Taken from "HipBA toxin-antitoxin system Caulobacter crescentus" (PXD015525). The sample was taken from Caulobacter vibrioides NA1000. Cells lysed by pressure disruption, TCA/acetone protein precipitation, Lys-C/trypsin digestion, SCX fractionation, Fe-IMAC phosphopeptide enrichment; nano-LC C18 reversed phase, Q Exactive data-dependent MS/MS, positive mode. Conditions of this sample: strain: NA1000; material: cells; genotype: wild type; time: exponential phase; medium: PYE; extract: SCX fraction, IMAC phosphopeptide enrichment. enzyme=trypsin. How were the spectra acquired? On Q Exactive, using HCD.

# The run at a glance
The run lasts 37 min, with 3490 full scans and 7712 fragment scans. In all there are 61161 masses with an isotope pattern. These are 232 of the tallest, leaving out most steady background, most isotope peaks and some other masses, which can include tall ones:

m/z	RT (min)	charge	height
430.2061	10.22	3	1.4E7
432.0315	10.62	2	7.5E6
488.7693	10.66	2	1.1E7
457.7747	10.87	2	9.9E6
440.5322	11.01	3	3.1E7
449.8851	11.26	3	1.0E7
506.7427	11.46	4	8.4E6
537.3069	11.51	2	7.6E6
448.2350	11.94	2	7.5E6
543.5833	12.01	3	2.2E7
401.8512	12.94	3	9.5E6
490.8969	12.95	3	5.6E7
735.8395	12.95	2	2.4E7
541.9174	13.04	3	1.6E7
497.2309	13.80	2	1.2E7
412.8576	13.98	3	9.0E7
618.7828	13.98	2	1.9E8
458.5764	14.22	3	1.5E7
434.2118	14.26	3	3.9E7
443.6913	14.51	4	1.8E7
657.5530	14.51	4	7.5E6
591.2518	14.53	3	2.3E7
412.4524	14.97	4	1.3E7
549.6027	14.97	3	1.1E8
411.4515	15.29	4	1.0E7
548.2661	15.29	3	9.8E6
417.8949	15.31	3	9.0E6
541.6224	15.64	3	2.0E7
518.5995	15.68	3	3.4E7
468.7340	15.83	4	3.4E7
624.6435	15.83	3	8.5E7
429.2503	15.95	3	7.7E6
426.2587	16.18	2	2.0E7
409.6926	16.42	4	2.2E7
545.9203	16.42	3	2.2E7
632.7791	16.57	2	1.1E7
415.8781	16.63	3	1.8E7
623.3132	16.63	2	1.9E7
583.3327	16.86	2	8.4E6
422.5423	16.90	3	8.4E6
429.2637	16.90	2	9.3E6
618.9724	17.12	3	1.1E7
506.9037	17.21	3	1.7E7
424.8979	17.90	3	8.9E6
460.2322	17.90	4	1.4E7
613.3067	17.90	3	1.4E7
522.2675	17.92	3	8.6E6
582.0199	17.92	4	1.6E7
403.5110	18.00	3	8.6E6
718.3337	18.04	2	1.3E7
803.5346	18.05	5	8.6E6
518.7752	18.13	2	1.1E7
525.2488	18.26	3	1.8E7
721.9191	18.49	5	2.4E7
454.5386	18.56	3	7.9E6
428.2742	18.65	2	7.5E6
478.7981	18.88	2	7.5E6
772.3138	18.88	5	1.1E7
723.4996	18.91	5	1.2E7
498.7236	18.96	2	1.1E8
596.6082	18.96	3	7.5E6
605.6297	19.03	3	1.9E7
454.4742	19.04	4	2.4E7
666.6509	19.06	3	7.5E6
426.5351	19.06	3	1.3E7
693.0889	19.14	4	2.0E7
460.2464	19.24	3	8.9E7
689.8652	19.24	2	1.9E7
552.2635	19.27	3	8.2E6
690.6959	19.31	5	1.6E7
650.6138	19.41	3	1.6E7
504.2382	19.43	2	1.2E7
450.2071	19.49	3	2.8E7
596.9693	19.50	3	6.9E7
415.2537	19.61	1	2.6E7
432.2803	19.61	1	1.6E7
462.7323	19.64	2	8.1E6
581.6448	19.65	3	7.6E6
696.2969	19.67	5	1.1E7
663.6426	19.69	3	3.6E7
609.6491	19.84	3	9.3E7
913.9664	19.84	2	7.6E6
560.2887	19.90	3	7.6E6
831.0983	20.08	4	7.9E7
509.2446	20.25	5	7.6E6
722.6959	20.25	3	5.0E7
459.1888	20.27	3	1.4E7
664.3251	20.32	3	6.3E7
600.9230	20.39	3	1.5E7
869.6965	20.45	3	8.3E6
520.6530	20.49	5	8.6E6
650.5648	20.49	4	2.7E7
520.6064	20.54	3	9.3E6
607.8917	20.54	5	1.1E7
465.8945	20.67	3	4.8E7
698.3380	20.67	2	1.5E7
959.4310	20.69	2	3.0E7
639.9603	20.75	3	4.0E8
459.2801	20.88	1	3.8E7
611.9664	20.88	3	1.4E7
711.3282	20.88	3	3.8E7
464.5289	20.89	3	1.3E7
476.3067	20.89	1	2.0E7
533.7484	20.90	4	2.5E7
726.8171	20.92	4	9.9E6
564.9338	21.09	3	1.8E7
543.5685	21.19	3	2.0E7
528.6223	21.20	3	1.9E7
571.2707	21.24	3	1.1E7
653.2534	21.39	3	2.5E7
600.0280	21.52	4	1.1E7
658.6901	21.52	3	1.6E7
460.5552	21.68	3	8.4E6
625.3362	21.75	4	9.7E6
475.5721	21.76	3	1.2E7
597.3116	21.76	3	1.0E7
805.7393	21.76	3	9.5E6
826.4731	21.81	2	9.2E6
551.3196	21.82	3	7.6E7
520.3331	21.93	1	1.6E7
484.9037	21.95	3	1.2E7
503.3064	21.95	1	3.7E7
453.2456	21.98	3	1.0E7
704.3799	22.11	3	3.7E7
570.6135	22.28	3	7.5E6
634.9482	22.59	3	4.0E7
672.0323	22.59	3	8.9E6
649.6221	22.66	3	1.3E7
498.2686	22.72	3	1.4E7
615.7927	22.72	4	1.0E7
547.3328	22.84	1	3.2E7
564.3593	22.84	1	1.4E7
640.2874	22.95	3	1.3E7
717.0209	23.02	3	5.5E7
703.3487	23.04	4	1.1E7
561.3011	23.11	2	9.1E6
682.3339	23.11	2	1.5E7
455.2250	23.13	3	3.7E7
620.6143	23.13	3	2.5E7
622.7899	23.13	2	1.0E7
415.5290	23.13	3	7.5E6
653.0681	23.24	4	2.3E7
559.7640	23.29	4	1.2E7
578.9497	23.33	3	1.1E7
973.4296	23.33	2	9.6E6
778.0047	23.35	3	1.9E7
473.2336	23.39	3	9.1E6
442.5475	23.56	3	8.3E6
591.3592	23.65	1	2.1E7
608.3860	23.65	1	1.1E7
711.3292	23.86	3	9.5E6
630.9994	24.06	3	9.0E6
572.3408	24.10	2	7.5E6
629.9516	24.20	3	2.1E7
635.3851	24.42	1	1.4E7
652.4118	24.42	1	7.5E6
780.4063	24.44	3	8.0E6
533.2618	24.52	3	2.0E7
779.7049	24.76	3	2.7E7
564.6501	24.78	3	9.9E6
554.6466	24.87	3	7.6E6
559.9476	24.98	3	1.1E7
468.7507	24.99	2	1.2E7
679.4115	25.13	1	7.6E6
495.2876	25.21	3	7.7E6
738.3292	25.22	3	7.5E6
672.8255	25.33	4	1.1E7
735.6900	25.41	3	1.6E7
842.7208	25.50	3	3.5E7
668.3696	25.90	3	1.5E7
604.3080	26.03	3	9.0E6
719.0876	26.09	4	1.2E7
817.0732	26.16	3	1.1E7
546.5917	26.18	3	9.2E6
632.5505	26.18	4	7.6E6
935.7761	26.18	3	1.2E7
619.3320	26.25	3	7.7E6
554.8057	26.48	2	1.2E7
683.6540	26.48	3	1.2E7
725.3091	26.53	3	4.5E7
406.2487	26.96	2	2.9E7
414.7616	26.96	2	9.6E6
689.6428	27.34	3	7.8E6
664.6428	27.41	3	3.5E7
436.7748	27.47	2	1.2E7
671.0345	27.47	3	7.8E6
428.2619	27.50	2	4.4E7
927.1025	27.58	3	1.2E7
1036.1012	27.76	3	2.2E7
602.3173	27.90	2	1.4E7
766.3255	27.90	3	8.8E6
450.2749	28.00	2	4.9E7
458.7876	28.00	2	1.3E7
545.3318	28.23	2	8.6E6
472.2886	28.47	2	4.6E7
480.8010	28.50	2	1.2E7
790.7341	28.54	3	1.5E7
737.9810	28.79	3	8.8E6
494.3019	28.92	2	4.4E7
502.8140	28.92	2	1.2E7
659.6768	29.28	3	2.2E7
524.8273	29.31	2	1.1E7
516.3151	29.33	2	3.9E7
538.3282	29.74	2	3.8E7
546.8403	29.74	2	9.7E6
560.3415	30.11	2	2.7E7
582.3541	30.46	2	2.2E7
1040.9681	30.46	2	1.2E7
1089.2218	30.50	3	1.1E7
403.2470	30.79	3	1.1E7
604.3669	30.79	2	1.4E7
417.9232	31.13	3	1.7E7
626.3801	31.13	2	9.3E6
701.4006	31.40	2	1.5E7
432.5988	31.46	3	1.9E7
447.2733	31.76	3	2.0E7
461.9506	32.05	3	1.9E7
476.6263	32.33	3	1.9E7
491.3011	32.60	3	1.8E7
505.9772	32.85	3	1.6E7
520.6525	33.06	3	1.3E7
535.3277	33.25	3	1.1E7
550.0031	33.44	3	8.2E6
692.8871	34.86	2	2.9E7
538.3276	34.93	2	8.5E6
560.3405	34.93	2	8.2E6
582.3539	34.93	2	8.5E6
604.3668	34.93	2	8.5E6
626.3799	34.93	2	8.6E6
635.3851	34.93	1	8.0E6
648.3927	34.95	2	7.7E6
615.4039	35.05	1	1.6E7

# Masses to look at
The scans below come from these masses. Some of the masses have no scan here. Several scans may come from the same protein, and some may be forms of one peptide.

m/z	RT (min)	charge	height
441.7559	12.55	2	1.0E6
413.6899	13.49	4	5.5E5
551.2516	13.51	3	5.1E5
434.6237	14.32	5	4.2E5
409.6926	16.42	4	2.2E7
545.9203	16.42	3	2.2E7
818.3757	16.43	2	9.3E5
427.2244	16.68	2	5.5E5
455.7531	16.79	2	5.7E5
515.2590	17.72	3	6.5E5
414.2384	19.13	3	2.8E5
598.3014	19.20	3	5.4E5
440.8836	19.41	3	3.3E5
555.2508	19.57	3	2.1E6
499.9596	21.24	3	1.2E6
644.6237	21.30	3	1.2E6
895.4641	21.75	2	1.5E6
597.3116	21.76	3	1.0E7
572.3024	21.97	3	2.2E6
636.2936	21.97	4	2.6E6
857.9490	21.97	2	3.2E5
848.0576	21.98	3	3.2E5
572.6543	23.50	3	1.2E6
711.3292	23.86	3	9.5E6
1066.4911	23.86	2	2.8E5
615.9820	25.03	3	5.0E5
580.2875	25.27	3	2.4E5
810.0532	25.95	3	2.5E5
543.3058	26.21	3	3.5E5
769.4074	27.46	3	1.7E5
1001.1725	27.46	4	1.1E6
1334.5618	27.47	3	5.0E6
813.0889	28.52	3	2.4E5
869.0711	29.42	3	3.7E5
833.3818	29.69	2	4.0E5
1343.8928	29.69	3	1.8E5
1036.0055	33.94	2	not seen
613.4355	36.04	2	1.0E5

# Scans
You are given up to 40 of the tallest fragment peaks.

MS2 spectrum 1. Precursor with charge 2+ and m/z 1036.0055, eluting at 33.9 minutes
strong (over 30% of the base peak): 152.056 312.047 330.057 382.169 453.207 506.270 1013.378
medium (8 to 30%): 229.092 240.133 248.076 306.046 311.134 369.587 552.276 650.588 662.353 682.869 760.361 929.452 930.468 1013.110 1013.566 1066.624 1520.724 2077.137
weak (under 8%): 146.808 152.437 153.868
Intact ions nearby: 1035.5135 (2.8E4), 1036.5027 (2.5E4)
Putative IDs:
#1 (fo)-NAPAAVYELEHWGVPFSR, 0.40
Assigned peaks:
internal APA	240.133
b3	311.134
b4	382.169
b5	453.207
y4	506.270
b6	552.276
y6	662.353
y12(2+)	760.361
y16(2+)	929.452

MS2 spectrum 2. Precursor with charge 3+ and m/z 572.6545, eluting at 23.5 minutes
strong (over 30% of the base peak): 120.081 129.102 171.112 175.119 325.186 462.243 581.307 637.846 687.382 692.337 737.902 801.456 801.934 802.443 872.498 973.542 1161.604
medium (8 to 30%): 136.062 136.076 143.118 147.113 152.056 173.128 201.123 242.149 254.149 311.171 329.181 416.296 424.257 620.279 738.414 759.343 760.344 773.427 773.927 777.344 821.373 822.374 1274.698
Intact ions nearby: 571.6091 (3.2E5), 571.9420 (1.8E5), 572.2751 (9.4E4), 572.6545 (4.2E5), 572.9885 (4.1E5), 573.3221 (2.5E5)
Putative IDs:
#1 LGATVIGMTAGNVDRLK, 0.99
Assigned peaks:
y1-H2O	129.102
a2	143.118
y1	147.113
b2	171.112
internal TV-CO	173.128
internal TV	201.123
b3	242.149
b4-H2O	325.186
internal GATV	329.181
y3	416.296
b5-H2O	424.257
y11(2+)	581.307
y12(2+)	637.846
y13(2+)	687.382
y14(2+)	737.902
y15(2+)	773.427
y15(2+) 13C	773.927
y7	801.456
y16(2+)	801.934
y16(2+) 13C	802.443
y8	872.498
y9	973.542
y11	1161.604
y12	1274.698

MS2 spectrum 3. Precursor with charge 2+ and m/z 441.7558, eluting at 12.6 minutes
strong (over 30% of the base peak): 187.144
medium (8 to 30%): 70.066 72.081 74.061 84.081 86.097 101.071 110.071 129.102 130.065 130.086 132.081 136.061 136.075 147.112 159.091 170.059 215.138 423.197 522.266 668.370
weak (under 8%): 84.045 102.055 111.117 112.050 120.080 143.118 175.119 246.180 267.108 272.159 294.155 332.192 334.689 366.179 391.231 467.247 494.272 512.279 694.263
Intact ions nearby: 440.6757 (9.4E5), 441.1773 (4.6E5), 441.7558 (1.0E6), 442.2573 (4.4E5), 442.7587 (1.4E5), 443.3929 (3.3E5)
Putative IDs:
#1 TLGVHEVK, 0.99
Assigned peaks:
imm. V	72.081
a1	74.061
imm. E-H2O	84.045
imm. K-NH3	84.081
imm. L/I	86.097
imm. E	102.055
imm. H	110.071
y1-H2O	129.102
y1-NH3	130.086
y1	147.112
a2	187.144
b2	215.138
y2	246.180
internal HE	267.108
b3	272.159
internal GVH	294.155
y6(2+)	334.689
internal VHE	366.179
y7(2+)	391.231
internal GVHE	423.197
y4-H2O	494.272
y4	512.279
y6	668.370

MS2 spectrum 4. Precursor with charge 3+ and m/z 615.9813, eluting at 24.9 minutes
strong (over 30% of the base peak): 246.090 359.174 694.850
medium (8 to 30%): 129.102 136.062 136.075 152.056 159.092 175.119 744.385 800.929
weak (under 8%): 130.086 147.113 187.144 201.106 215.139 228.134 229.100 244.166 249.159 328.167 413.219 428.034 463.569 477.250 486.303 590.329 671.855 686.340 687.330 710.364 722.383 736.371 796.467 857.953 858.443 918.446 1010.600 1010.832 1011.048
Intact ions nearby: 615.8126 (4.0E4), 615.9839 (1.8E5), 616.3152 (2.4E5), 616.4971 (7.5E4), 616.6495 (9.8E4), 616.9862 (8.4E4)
Putative IDs:
#1 MNLVPMVVEQTSRGER, 0.90
Assigned peaks:
y1	175.119
internal PM-CO	201.106
internal NL	228.134
internal PM	229.100
b2	246.090
internal VPM	328.167
b3	359.174
b6	686.340
y12(2+)	694.850
y13(2+)	744.385
y14(2+)	800.929
y15(2+)	857.953

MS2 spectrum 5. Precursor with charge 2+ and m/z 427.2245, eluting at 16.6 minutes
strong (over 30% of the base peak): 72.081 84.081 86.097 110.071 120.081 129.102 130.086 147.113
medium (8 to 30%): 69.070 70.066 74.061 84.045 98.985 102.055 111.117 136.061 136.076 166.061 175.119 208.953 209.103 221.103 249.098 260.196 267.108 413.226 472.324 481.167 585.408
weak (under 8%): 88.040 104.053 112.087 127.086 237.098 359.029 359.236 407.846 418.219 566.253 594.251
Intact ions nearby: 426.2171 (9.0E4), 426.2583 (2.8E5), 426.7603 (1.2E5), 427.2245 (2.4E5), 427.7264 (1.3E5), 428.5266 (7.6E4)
Putative IDs:
#1 (fo)-HAEDIIK, 0.85
Assigned peaks:
imm. E-H2O	84.045
imm. K-NH3	84.081
imm. L/I	86.097
imm. D	88.040
imm. E	102.055
imm. H	110.071
y1-H2O	129.102
y1-NH3	130.086
y1	147.113
b1	166.061
a2	209.103
b2	237.098
y2	260.196
parent-H2O(2+)	418.219
b4	481.167
a5	566.253
b5	594.251

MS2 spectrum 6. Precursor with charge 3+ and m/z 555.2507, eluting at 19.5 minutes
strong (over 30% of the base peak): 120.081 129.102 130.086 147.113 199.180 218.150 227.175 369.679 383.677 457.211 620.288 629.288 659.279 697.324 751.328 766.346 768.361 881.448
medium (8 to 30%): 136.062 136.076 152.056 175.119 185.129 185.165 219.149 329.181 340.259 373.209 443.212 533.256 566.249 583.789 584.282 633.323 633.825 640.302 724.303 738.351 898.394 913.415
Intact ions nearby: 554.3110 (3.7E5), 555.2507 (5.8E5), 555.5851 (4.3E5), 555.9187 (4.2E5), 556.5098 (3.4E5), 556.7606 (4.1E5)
Putative IDs:
#1 (fo)-TLDRDHFMSADEAK, 0.85
Assigned peaks:
imm. F	120.081
y1-H2O	129.102
y1-NH3	130.086
y1	147.113
y2	218.150
y3-H2O	329.181
b6(2+)	383.677
b7(2+)	457.211
y5	533.256
b9(2+)	566.249
y6	620.288
b5	629.288
b11(2+)	659.279
a6	738.351
y7	751.328
b6	766.346
y8	898.394
b7	913.415

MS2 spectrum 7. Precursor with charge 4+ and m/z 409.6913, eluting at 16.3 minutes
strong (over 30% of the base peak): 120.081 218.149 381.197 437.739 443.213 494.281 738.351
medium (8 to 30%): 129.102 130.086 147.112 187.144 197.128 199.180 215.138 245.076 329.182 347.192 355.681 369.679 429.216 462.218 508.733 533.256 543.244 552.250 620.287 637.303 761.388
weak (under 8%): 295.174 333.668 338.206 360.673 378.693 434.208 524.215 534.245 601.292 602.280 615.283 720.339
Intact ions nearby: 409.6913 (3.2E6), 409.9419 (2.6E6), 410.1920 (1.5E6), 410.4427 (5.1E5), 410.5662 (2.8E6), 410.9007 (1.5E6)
Against scan 6, this peptide measures about 27.99 Da lighter. Recurring here: scan 6's y1, y2, y5 and y6. Moved by the same mass, divided by the ion's charge: that scan's b5 to 601.292, b6 to 738.351, b6(2+) to 369.679, b7(2+) to 443.213, b9(2+) to 552.250.
Putative IDs:
#1 TLDRDHFMSADEAK, 0.99
Assigned peaks:
imm. F	120.081
y1-H2O	129.102
y1-NH3	130.086
y1	147.112
a2	187.144
b2-H2O	197.128
b2	215.138
y2	218.149
internal DE	245.076
y3-H2O	329.182
y3	347.192
b6-H2O(2+)	360.673
b6(2+)	369.679
b7-H2O(2+)	434.208
b7(2+)	443.213
y4	462.218
b8(2+)	508.733
y5	533.256
b9-H2O(2+)	543.244
b9(2+)	552.250
b5	601.292
y6-H2O	602.280
y6	620.287
b6-H2O	720.339
b6	738.351

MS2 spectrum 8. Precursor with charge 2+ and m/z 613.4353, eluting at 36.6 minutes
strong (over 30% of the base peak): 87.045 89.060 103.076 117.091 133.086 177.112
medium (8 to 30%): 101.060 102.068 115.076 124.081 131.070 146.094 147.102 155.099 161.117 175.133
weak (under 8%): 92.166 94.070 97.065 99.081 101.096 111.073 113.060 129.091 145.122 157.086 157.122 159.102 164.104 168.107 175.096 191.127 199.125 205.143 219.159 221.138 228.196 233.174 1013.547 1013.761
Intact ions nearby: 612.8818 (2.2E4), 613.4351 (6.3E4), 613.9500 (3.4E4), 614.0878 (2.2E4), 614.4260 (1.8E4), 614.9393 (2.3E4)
Putative IDs: unassigned

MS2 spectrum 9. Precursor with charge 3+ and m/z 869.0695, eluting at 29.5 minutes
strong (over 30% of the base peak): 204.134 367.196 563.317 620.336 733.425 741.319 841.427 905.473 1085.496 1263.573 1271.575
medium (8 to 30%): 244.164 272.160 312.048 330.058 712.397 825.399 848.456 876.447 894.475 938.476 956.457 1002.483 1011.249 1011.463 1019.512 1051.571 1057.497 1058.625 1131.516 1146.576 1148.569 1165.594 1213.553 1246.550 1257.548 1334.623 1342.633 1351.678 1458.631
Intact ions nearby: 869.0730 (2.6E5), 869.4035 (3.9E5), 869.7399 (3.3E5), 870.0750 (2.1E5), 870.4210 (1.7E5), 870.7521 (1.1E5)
Putative IDs:
#1 DNGVRIWDEWADENGDLGPVYGK, 0.99
Assigned peaks:
y2	204.134
y3	367.196
y5	563.317
y6	620.336
y7	733.425
b7	841.427
y8	848.456
y9	905.473
b8	956.457
y10-NH3	1002.483
y10	1019.512
a9	1057.497
b9	1085.496
y11-NH3	1131.516
y11	1148.569
y12-NH3	1246.550
y12	1263.573
b10	1271.575
y13	1334.623
b11	1342.633

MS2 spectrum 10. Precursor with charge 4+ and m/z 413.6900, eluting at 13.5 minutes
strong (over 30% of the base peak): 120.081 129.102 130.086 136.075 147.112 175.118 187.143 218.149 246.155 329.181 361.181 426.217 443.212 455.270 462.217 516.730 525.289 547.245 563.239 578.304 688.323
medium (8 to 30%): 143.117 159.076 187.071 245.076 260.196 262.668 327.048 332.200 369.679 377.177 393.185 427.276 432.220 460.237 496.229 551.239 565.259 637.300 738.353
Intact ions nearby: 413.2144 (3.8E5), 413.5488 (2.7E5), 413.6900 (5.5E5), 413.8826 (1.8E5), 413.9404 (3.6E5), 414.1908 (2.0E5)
Against scan 7, this peptide measures about 15.99 Da heavier. The peaks in common include that scan's b6, b6(2+), b7(2+), y1, y2 and y4. Shifted by that mass, divided by the ion's charge: that scan's b8(2+) to 516.730.
Putative IDs:
#1 TLDRDHFM(ox)SADEAK, 0.90
Assigned peaks:
imm. F	120.081
y1-H2O	129.102
y1-NH3	130.086
y1	147.112
a2	187.143
y2	218.149
y3-H2O	329.181
b6(2+)	369.679
b7(2+)	443.212
y4	462.217
b8(2+)	516.730
b9-H2O(2+)	551.239
b6	738.353
Looks chimeric with: ALHQAGLDADAR (3+), giving y1 175.118, y2 246.155, y3 361.181, y4 432.220, y5 547.245, b6 578.304

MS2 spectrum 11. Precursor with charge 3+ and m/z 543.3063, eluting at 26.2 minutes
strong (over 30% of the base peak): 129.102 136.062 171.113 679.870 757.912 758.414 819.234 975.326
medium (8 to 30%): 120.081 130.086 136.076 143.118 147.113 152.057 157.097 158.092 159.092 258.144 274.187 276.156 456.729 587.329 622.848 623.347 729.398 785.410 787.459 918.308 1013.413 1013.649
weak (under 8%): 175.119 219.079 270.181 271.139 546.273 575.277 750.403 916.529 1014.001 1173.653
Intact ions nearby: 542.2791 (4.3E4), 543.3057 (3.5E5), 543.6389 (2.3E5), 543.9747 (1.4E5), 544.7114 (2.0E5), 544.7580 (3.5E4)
Putative IDs:
#1 IGVNAGSLERELLEK, 0.99
Assigned peaks:
y1-H2O	129.102
y1-NH3	130.086
a2	143.118
y1	147.113
internal GV	157.097
b2	171.113
y2-H2O	258.144
b3	270.181
internal GVN	271.139
y2	276.156
y10(2+)	587.329
y11(2+)	622.848
y11(2+) 13C	623.347
y12(2+)	679.870
y13(2+)	729.398
y14(2+)	757.912
y14(2+) 13C	758.414
y6	787.459
y10	1173.653

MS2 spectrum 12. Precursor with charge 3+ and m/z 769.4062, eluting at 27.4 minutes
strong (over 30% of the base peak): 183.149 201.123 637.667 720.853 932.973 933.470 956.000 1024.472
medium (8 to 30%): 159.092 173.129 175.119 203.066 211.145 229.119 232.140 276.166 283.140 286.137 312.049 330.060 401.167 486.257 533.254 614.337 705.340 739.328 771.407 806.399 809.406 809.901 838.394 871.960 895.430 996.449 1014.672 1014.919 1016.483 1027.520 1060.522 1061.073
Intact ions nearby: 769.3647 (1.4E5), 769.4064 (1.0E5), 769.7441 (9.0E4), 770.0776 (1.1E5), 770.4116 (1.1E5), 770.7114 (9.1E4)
Putative IDs:
#1 NAPIPASSLSILDAAGVDPDRAR, 0.90
Assigned peaks:
y1	175.119
b3	283.140
y5	614.337
y17(2+)	871.960
y19(2+)	956.000
y10	1027.520
y21(2+)	1061.073
Looks chimeric with: DLDGIWVEGDAGYK (2+), giving b2 229.119, b4 401.167, y7 739.328, y8 838.394, y9 1024.472

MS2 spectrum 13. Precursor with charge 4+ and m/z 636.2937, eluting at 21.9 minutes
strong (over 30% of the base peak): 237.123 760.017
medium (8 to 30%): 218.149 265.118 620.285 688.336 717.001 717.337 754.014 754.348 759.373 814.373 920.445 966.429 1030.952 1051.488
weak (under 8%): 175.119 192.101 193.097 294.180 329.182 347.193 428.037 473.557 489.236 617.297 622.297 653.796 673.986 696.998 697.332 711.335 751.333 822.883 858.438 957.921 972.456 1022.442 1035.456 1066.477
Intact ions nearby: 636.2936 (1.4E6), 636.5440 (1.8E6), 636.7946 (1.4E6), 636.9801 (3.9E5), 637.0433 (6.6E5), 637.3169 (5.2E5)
Relative to scan 7, this peptide measures about 906.41 Da heavier. Recurring here: that scan's y2, y3 and y6. Moved by the same mass, divided by the ion's charge: scan 7's b6(2+) to 822.883 (b13(2+) here).
Putative IDs:
#1 TYEEVERTLDRDHFMSADEAK, 0.99
Assigned peaks:
y2	218.149
a2	237.123
b2	265.118
y3-H2O	329.182
y3	347.193
y6	620.285
y11(2+)	653.796
y17(3+)	673.986
y18(3+)	717.001
y18(3+) 13C	717.337
y7	751.333
b12(2+)	754.348
y19(3+)	760.017
y20(3+)	814.373
b13(2+)	822.883
y9	1035.456
y18-NH3(2+)	1066.477

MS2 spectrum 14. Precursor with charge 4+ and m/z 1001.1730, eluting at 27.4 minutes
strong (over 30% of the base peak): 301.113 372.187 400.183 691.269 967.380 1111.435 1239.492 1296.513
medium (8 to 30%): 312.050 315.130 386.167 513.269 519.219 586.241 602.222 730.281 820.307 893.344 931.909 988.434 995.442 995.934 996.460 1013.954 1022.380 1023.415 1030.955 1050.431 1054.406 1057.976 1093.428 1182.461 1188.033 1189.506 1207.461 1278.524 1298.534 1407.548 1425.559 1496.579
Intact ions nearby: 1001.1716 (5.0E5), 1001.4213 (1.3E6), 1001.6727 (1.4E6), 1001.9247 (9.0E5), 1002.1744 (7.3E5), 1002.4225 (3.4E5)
Putative IDs:
#1 GENVINSQFEEDRAAEAEAAQDMAEGGAGSFEGDHYEA, 0.90
Assigned peaks:
b3	301.113
internal AQD	315.130
a4	372.187
internal AAQD	386.167
b4	400.183
b5	513.269
y4	519.219
y6	691.269
y7	820.307
y8	967.380
b18(2+)	995.442
b19(2+)	1030.955
y9	1054.406
b20-NH3(2+)	1057.976
y10-H2O	1093.428
y10	1111.435
y11	1182.461
b22(2+)	1188.033
y12	1239.492
y13	1296.513
y14-H2O	1407.548
y14	1425.559
y15	1496.579

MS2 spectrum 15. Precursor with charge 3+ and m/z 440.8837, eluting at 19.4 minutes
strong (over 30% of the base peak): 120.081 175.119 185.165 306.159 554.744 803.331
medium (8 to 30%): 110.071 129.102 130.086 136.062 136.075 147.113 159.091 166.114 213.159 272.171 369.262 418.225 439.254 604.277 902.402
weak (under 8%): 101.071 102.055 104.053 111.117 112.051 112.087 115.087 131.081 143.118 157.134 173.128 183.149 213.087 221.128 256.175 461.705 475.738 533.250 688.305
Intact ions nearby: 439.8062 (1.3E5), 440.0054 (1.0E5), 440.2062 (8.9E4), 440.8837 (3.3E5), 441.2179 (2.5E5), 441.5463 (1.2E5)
Putative IDs:
#1 LVWTREDDMR, 0.99
Assigned peaks:
imm. E	102.055
imm. M	104.053
imm. R-NH3	112.087
imm. W	159.091
y1	175.119
a2	185.165
b2	213.159
y2	306.159
y7(2+)	461.705
y8(2+)	554.744
y9(2+)	604.277

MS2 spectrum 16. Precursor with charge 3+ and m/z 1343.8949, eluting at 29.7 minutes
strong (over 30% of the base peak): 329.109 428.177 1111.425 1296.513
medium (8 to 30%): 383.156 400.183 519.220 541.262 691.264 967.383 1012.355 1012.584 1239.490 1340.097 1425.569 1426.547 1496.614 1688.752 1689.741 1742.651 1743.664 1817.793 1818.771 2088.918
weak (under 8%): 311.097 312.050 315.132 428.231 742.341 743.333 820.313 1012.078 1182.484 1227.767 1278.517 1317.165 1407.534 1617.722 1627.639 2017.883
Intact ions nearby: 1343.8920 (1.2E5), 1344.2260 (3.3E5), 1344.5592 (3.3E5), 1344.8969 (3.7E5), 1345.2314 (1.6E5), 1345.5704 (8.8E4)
Relative to scan 14, the neutral mass is about 28.00 Da heavier. Recurring here: that scan's y6, y7, y8, y10, y11, y12, y13 and y14. Moved by the same mass: that scan's b3 to 329.109, b4 to 428.177, b5 to 541.262.
Putative IDs:
#1 (fo)-GENVINSQFEEDRAAEAEAAQDMAEGGAGSFEGDHYEA, 0.85
Assigned peaks:
b3-H2O	311.097
internal AQD	315.132
b3	329.109
a4	400.183
b4	428.177
y4	519.220
b5	541.262
y6	691.264
b7	742.341
y7	820.313
y8	967.383
y10	1111.425
y11	1182.484
y12	1239.490
y13-H2O	1278.517
y13	1296.513
y14-H2O	1407.534
y14	1425.569
y15	1496.614
b14	1617.722
y16	1627.639
b15	1688.752
b33-H2O(2+)	1689.741
y17	1742.651
y17 13C	1743.664
b16	1817.793
b18	2017.883
b19	2088.918

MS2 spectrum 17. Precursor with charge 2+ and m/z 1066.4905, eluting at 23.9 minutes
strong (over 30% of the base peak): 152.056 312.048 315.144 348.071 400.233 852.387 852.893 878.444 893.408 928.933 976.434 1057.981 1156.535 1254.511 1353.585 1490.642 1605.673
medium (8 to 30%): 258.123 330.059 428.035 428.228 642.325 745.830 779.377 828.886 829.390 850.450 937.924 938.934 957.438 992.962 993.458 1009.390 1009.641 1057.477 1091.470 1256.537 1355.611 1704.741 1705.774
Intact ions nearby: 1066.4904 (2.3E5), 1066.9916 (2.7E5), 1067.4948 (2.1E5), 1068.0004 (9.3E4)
Putative IDs:
#1 AWGLVDHVYDSRDAAEAGAE, 0.99
Assigned peaks:
b2	258.123
b3	315.144
a4	400.233
b4	428.228
b6	642.325
y14(2+)	745.830
b7	779.377
b15(2+)	828.886
b15(2+) 13C	829.390
a8	850.450
b8	878.444
b16(2+)	893.408
b17(2+)	928.933
y18(2+)	937.924
b18(2+)	957.438
y10	976.434
b19(2+)	992.962
b19(2+) 13C	993.458
parent-H2O(2+)	1057.477
parent-NH3(2+)	1057.981
y11	1091.470
b10	1156.535
y12	1254.511
y13	1353.585
y14	1490.642
y15	1605.673
y16	1704.741

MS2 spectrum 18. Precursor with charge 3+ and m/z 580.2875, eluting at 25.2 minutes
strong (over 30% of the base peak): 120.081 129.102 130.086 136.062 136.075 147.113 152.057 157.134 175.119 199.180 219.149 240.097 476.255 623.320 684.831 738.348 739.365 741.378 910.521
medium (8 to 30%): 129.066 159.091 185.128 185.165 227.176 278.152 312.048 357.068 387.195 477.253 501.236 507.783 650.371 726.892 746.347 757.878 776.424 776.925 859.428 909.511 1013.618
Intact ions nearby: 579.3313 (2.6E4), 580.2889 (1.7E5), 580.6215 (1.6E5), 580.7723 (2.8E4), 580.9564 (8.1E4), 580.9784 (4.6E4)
Putative IDs:
#1 EQLTREPFDFPTMK, 0.99
Assigned peaks:
imm. F	120.081
y1-H2O	129.102
y1-NH3	130.086
y1	147.113
b2-H2O	240.097
y2	278.152
internal TRE	387.195
y4	476.255
y5	623.320
y11(2+)	684.831
y6	738.348
b6-H2O	739.365
y12(2+)	741.378

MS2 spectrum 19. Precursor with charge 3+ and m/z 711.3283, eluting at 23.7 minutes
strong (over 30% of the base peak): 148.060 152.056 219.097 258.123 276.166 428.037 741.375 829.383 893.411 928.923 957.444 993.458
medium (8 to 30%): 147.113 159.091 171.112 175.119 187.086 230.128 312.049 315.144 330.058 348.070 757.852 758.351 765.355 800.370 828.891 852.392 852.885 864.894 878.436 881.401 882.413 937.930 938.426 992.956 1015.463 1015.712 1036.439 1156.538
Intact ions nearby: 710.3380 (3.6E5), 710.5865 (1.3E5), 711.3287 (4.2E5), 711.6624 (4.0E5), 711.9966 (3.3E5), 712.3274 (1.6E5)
Same neutral mass as scan 17, in a different charge state and at about the same time. Recurring here: scan 17's b3, b10, b15(2+), b16(2+), b17(2+), b18(2+), b19(2+) and y18(2+).
Putative IDs:
#1 AWGLVDHVYDSRDAAEAGAE, 0.99
Assigned peaks:
y1	148.060
imm. W	159.091
internal GL	171.112
y2	219.097
a2	230.128
b2	258.123
b3	315.144
b13(2+)	757.852
b13(2+) 13C	758.351
b15(2+)	828.891
b16(2+)	893.411
b17(2+)	928.923
y18(2+)	937.930
y18(2+) 13C	938.426
b18(2+)	957.444
b19(2+)	992.956
b19(2+) 13C	993.458
b10	1156.538

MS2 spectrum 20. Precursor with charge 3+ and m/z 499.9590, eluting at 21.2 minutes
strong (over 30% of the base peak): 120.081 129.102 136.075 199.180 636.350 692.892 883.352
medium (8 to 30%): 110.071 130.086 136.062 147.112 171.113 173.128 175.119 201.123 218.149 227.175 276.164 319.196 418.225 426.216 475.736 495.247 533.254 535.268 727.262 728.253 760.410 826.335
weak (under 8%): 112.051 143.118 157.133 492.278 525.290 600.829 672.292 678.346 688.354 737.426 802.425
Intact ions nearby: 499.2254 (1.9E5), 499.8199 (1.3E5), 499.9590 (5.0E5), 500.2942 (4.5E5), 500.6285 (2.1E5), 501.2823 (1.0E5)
Putative IDs:
#1 ILAERLPGISETAK, 0.99
Assigned peaks:
y1-H2O	129.102
y1-NH3	130.086
internal GI-CO	143.118
y1	147.112
internal GI	171.113
a2	199.180
y2-NH3	201.123
y2	218.149
b2	227.175
y3	319.196
y5	535.268
y11(2+)	600.829
y12(2+)	636.350
y7-NH3	688.354
y13(2+)	692.892
y8	802.425

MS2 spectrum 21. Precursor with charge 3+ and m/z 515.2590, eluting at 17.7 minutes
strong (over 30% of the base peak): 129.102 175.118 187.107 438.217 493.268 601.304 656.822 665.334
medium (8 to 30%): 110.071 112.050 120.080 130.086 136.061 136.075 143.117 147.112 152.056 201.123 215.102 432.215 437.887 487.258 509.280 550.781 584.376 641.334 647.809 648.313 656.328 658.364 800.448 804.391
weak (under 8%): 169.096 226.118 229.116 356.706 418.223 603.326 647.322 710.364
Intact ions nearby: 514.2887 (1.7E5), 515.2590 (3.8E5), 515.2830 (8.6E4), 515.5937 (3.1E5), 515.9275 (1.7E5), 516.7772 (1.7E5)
Putative IDs:
#1 DVQTDAHLARFDR, 0.90
Assigned peaks:
imm. H	110.071
imm. F	120.080
y1	175.118
a2	187.107
b2	215.102
y8(2+)	493.268
y9(2+)	550.781
y10(2+)	601.304
y5-NH3	647.322
y11-H2O(2+)	656.328
y11-NH3(2+)	656.822
y11(2+)	665.334

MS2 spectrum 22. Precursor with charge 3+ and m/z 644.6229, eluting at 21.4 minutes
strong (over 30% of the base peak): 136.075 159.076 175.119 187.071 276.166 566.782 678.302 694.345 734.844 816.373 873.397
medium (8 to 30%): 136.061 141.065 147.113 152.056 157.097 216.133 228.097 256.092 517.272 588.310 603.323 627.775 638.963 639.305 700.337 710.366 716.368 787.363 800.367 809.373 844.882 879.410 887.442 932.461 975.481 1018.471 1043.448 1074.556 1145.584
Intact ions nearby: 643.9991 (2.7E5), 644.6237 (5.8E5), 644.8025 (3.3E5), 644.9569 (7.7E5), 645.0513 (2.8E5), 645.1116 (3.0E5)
Putative IDs:
#1 GEGGYLTNSEGERFMER, 0.90
Assigned peaks:
imm. Y	136.075
a2	159.076
y1	175.119
b2	187.071
y10(2+)	627.775
b7	678.302
y12(2+)	734.844
y13(2+)	816.373
y14(2+)	844.882
y15(2+)	873.397

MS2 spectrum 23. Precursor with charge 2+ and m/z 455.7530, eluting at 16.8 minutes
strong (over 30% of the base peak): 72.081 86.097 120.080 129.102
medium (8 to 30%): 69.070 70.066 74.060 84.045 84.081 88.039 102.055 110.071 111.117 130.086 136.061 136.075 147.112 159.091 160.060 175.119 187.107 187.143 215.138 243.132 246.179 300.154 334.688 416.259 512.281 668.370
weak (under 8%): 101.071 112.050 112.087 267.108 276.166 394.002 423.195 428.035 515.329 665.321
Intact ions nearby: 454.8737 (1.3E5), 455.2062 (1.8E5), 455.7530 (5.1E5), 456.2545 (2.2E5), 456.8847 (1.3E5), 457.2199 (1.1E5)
Against scan 3, the neutral mass is about 27.99 Da heavier. Shared peaks include that scan's y1, y2, y4, y6 and y6(2+). Moved by the same mass: that scan's b2 to 243.132, b3 to 300.154.
Putative IDs:
#1 (fo)-TLGVHEVK, 0.85
Assigned peaks:
imm. V	72.081
imm. T	74.060
imm. E-H2O	84.045
imm. K-NH3	84.081
imm. L/I	86.097
a1	102.055
imm. H	110.071
y1-H2O	129.102
y1-NH3	130.086
y1	147.112
a2	215.138
b2	243.132
y2	246.179
internal HE	267.108
b3	300.154
y6(2+)	334.688
internal GVHE	423.195
y4	512.281
b6	665.321
y6	668.370

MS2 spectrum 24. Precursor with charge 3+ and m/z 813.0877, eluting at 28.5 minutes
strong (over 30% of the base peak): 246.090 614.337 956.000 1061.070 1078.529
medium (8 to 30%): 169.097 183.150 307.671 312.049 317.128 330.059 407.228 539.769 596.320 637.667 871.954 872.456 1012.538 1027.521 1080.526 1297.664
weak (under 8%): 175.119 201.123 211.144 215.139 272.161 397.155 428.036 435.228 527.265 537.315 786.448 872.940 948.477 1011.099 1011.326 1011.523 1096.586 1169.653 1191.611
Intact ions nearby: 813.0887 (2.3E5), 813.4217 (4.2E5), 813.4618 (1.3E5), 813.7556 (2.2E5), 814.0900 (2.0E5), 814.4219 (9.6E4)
Relative to scan 12, the neutral mass is about 131.04 Da heavier. Recurring here: that scan's y1, y5, y10, y17(2+), y19(2+) and y21(2+).
Putative IDs:
#1 MNAPIPASSLSILDAAGVDPDRAR, 0.90
Assigned peaks:
internal AP	169.097
y1	175.119
internal PI-CO	183.150
internal SL	201.123
internal PI	211.144
b2	246.090
y5(2+)	307.671
b3	317.128
b4-NH3	397.155
b5	527.265
y5-H2O	596.320
y5	614.337
y17(2+)	871.954
y17(2+) 13C	872.456
y19(2+)	956.000
y20(2+)	1012.538
y10	1027.521
y21(2+)	1061.070
y22(2+)	1096.586

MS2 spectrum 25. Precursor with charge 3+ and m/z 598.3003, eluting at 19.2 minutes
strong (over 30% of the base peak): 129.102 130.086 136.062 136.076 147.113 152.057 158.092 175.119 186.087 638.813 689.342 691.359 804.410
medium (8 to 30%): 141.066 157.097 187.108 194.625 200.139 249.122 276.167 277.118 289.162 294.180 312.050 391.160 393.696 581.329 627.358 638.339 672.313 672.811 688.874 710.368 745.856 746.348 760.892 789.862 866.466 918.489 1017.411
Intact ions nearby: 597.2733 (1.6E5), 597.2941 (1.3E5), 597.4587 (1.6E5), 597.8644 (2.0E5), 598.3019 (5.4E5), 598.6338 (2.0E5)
Putative IDs:
#1 NASGSTGTAELRLEMQK, 0.90
Assigned peaks:
y1-H2O	129.102
y1-NH3	130.086
y1	147.113
a2	158.092
b2	186.087
y11(2+)	638.339
y12(2+)	688.874
y14(2+)	760.892
y15(2+)	804.410

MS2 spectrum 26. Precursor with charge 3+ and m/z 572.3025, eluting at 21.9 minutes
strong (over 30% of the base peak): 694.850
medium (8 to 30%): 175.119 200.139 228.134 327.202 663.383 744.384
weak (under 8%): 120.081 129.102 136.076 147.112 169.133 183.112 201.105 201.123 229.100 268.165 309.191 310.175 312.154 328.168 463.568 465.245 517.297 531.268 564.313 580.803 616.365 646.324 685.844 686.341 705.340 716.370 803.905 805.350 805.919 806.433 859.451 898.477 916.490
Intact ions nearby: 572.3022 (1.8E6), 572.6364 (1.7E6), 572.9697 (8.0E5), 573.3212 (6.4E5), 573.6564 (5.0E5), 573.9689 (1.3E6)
Against scan 4, the neutral mass is about 131.04 Da lighter. Shared peaks include scan 4's y1, y12(2+) and y13(2+). Shifted by that mass: that scan's b3 to 228.134 (b2 here).
Putative IDs:
#1 NLVPMVVEQTSRGER, 0.90
Assigned peaks:
y1	175.119
a2	200.139
internal PM-CO	201.105
b2	228.134
internal PM	229.100
b3-H2O	309.191
b3-NH3	310.175
b3	327.202
internal VPM	328.168
y12(3+)	463.568
y9(2+)	531.268
y10(2+)	580.803
y11(2+)	646.324
y12-H2O(2+)	685.844
y12-NH3(2+)	686.341
y12(2+)	694.850
y13(2+)	744.384

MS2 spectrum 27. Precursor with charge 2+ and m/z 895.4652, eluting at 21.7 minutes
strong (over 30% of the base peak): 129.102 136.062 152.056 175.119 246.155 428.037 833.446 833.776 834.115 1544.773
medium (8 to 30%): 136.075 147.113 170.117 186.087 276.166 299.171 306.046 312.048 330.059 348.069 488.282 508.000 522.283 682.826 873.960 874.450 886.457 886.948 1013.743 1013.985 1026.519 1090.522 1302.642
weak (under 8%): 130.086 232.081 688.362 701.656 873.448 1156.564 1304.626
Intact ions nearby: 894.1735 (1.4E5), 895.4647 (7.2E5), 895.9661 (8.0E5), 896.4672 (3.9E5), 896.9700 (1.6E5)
Putative IDs:
#1 ANLATFEAQRAEIEAR, 0.90
Assigned peaks:
y1	175.119
b2	186.087
y2	246.155
b3	299.171
y4	488.282
y9(2+)	522.283
y6	688.362
parent-H2O(2+)	886.457
parent-NH3(2+)	886.948
b11-NH3	1156.564
b12	1302.642
b14	1544.773

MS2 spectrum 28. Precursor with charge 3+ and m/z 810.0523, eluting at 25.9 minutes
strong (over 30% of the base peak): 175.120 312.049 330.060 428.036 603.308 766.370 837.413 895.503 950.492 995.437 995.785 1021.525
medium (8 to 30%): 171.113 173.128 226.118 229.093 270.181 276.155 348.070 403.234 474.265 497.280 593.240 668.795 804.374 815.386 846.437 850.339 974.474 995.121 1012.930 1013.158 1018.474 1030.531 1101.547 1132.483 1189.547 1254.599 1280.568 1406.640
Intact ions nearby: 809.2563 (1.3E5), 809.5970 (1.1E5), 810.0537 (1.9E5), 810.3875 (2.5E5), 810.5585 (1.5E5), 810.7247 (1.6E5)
Putative IDs:
#1 AGADFMSKPTGSDAAALAYEAVER, 0.90
Assigned peaks:
internal AV	171.113
y1	175.120
y3	403.234
y4	474.265
b6	593.240
y5	603.308
b14(2+)	668.795
y6	766.370
parent-NH3(3+)	804.374
y7	837.413
y8	950.492
y9	1021.525

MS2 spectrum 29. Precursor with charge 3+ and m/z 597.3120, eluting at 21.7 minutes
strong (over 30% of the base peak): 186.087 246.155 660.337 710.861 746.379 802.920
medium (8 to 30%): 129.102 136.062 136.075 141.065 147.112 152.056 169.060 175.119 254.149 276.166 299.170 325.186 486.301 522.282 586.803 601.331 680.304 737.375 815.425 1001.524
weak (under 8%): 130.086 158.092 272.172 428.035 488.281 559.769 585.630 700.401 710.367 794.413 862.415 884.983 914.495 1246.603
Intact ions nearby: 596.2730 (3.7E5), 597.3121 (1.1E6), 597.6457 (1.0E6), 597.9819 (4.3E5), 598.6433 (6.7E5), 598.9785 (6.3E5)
Same neutral mass as scan 27, at another charge and at about the same time. The peaks in common include that scan's b2, b3, y1, y2, y4 and y9(2+).
Putative IDs:
#1 ANLATFEAQRAEIEAR, 0.99
Assigned peaks:
a2	158.092
b2-NH3	169.060
y1	175.119
b2	186.087
y2	246.155
b3	299.170
y4	488.281
y9(2+)	522.282
y10(2+)	586.803
y11(2+)	660.337
y12(2+)	710.861
y13-H2O(2+)	737.375
y13(2+)	746.379
y14-NH3(2+)	794.413
y14(2+)	802.920

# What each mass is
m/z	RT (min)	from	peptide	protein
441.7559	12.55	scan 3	TLGVHEVK	rplI
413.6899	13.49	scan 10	TLDRDHFM(ox)SADEAK	clpP
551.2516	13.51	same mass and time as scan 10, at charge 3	TLDRDHFM(ox)SADEAK	clpP
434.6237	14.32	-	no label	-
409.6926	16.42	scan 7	TLDRDHFMSADEAK	clpP
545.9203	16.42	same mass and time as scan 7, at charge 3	TLDRDHFMSADEAK	clpP
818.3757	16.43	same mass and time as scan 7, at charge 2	TLDRDHFMSADEAK	clpP
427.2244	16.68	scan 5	(fo)-HAEDIIK	clpP
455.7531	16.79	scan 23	(fo)-TLGVHEVK	rplI
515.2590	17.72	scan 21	DVQTDAHLARFDR	Succinate dehydrogenase flavoprotein subunit (A0A0H3CCQ9)
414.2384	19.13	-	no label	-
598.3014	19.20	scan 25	NASGSTGTAELRLEMQK	Succinate dehydrogenase flavoprotein subunit (A0A0H3CCQ9)
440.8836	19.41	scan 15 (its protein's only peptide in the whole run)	LVWTREDDMR	Aerobic-type carbon monoxide dehydrogenase, large subunit CoxL (A0A0H3C4A2) (rests on one peptide)
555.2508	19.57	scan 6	(fo)-TLDRDHFMSADEAK	clpP
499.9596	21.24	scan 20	ILAERLPGISETAK	Succinate dehydrogenase flavoprotein subunit (A0A0H3CCQ9)
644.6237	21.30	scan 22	GEGGYLTNSEGERFMER	Succinate dehydrogenase flavoprotein subunit (A0A0H3CCQ9)
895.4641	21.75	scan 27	ANLATFEAQRAEIEAR	rplI
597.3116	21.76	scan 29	ANLATFEAQRAEIEAR	rplI
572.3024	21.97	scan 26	NLVPMVVEQTSRGER	clpP
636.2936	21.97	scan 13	TYEEVERTLDRDHFMSADEAK	clpP
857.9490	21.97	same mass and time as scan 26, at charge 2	NLVPMVVEQTSRGER	clpP
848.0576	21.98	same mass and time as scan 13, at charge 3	TYEEVERTLDRDHFMSADEAK	clpP
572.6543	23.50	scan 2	LGATVIGMTAGNVDRLK	thioredoxin-dependent peroxiredoxin (A0A0H3C7B2)
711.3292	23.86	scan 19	AWGLVDHVYDSRDAAEAGAE	clpP
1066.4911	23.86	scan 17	AWGLVDHVYDSRDAAEAGAE	clpP
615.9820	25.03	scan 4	MNLVPMVVEQTSRGER	clpP
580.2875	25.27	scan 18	EQLTREPFDFPTMK	thyA
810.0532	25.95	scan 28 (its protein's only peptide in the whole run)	AGADFMSKPTGSDAAALAYEAVER	ftsY (rests on one peptide)
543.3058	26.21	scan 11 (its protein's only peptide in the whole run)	IGVNAGSLERELLEK	ispG (rests on one peptide)
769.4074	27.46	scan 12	NAPIPASSLSILDAAGVDPDRAR	Zn-dependent protease TldD (A0A0H3CDI5)
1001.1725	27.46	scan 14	GENVINSQFEEDRAAEAEAAQDMAEGGAGSFEGDHYEA	rplI
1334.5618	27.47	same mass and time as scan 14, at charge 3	GENVINSQFEEDRAAEAEAAQDMAEGGAGSFEGDHYEA	rplI
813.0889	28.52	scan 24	MNAPIPASSLSILDAAGVDPDRAR	Zn-dependent protease TldD (A0A0H3CDI5)
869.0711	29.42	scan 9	DNGVRIWDEWADENGDLGPVYGK	thyA
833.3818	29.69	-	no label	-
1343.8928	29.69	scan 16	(fo)-GENVINSQFEEDRAAEAEAAQDMAEGGAGSFEGDHYEA	rplI
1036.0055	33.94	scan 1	(fo)-NAPAAVYELEHWGVPFSR (only a guess)	Succinate dehydrogenase flavoprotein subunit (A0A0H3CCQ9), if the peptide is right
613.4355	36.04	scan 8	no label	-

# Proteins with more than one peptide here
- Scans 3, 14, 16, 23, 27 and 29: 3 peptides of Large ribosomal subunit protein bL9 (rplI, B8GVN4). These scans cover residues 42-57, 122-129 and 157-194 of its 194 residues.
- Scans 4, 5, 6, 7, 10, 13, 17, 19 and 26: 6 peptides of ATP-dependent Clp protease proteolytic subunit (clpP, B8GX16). These scans cover residues 9-24, 147-153 and 169-209 of its 209 residues.
- Scans 9 and 18: 2 peptides of Thymidylate synthase (thyA, Q9A6H0). These scans cover residues 90-112 and 234-247 of its 279 residues.
- Scans 12 and 24: 2 peptides of Zn-dependent protease TldD (CCNA_03522, A0A0H3CDI5). These scans cover residues 1-24 of its 478 residues.
- Scans 20, 21, 22 and 25: 4 peptides of Succinate dehydrogenase flavoprotein subunit (CCNA_03642, A0A0H3CCQ9). These scans cover residues 261-277, 323-336, 435-447 and 450-466 of its 595 residues. Scan 1 may belong here too.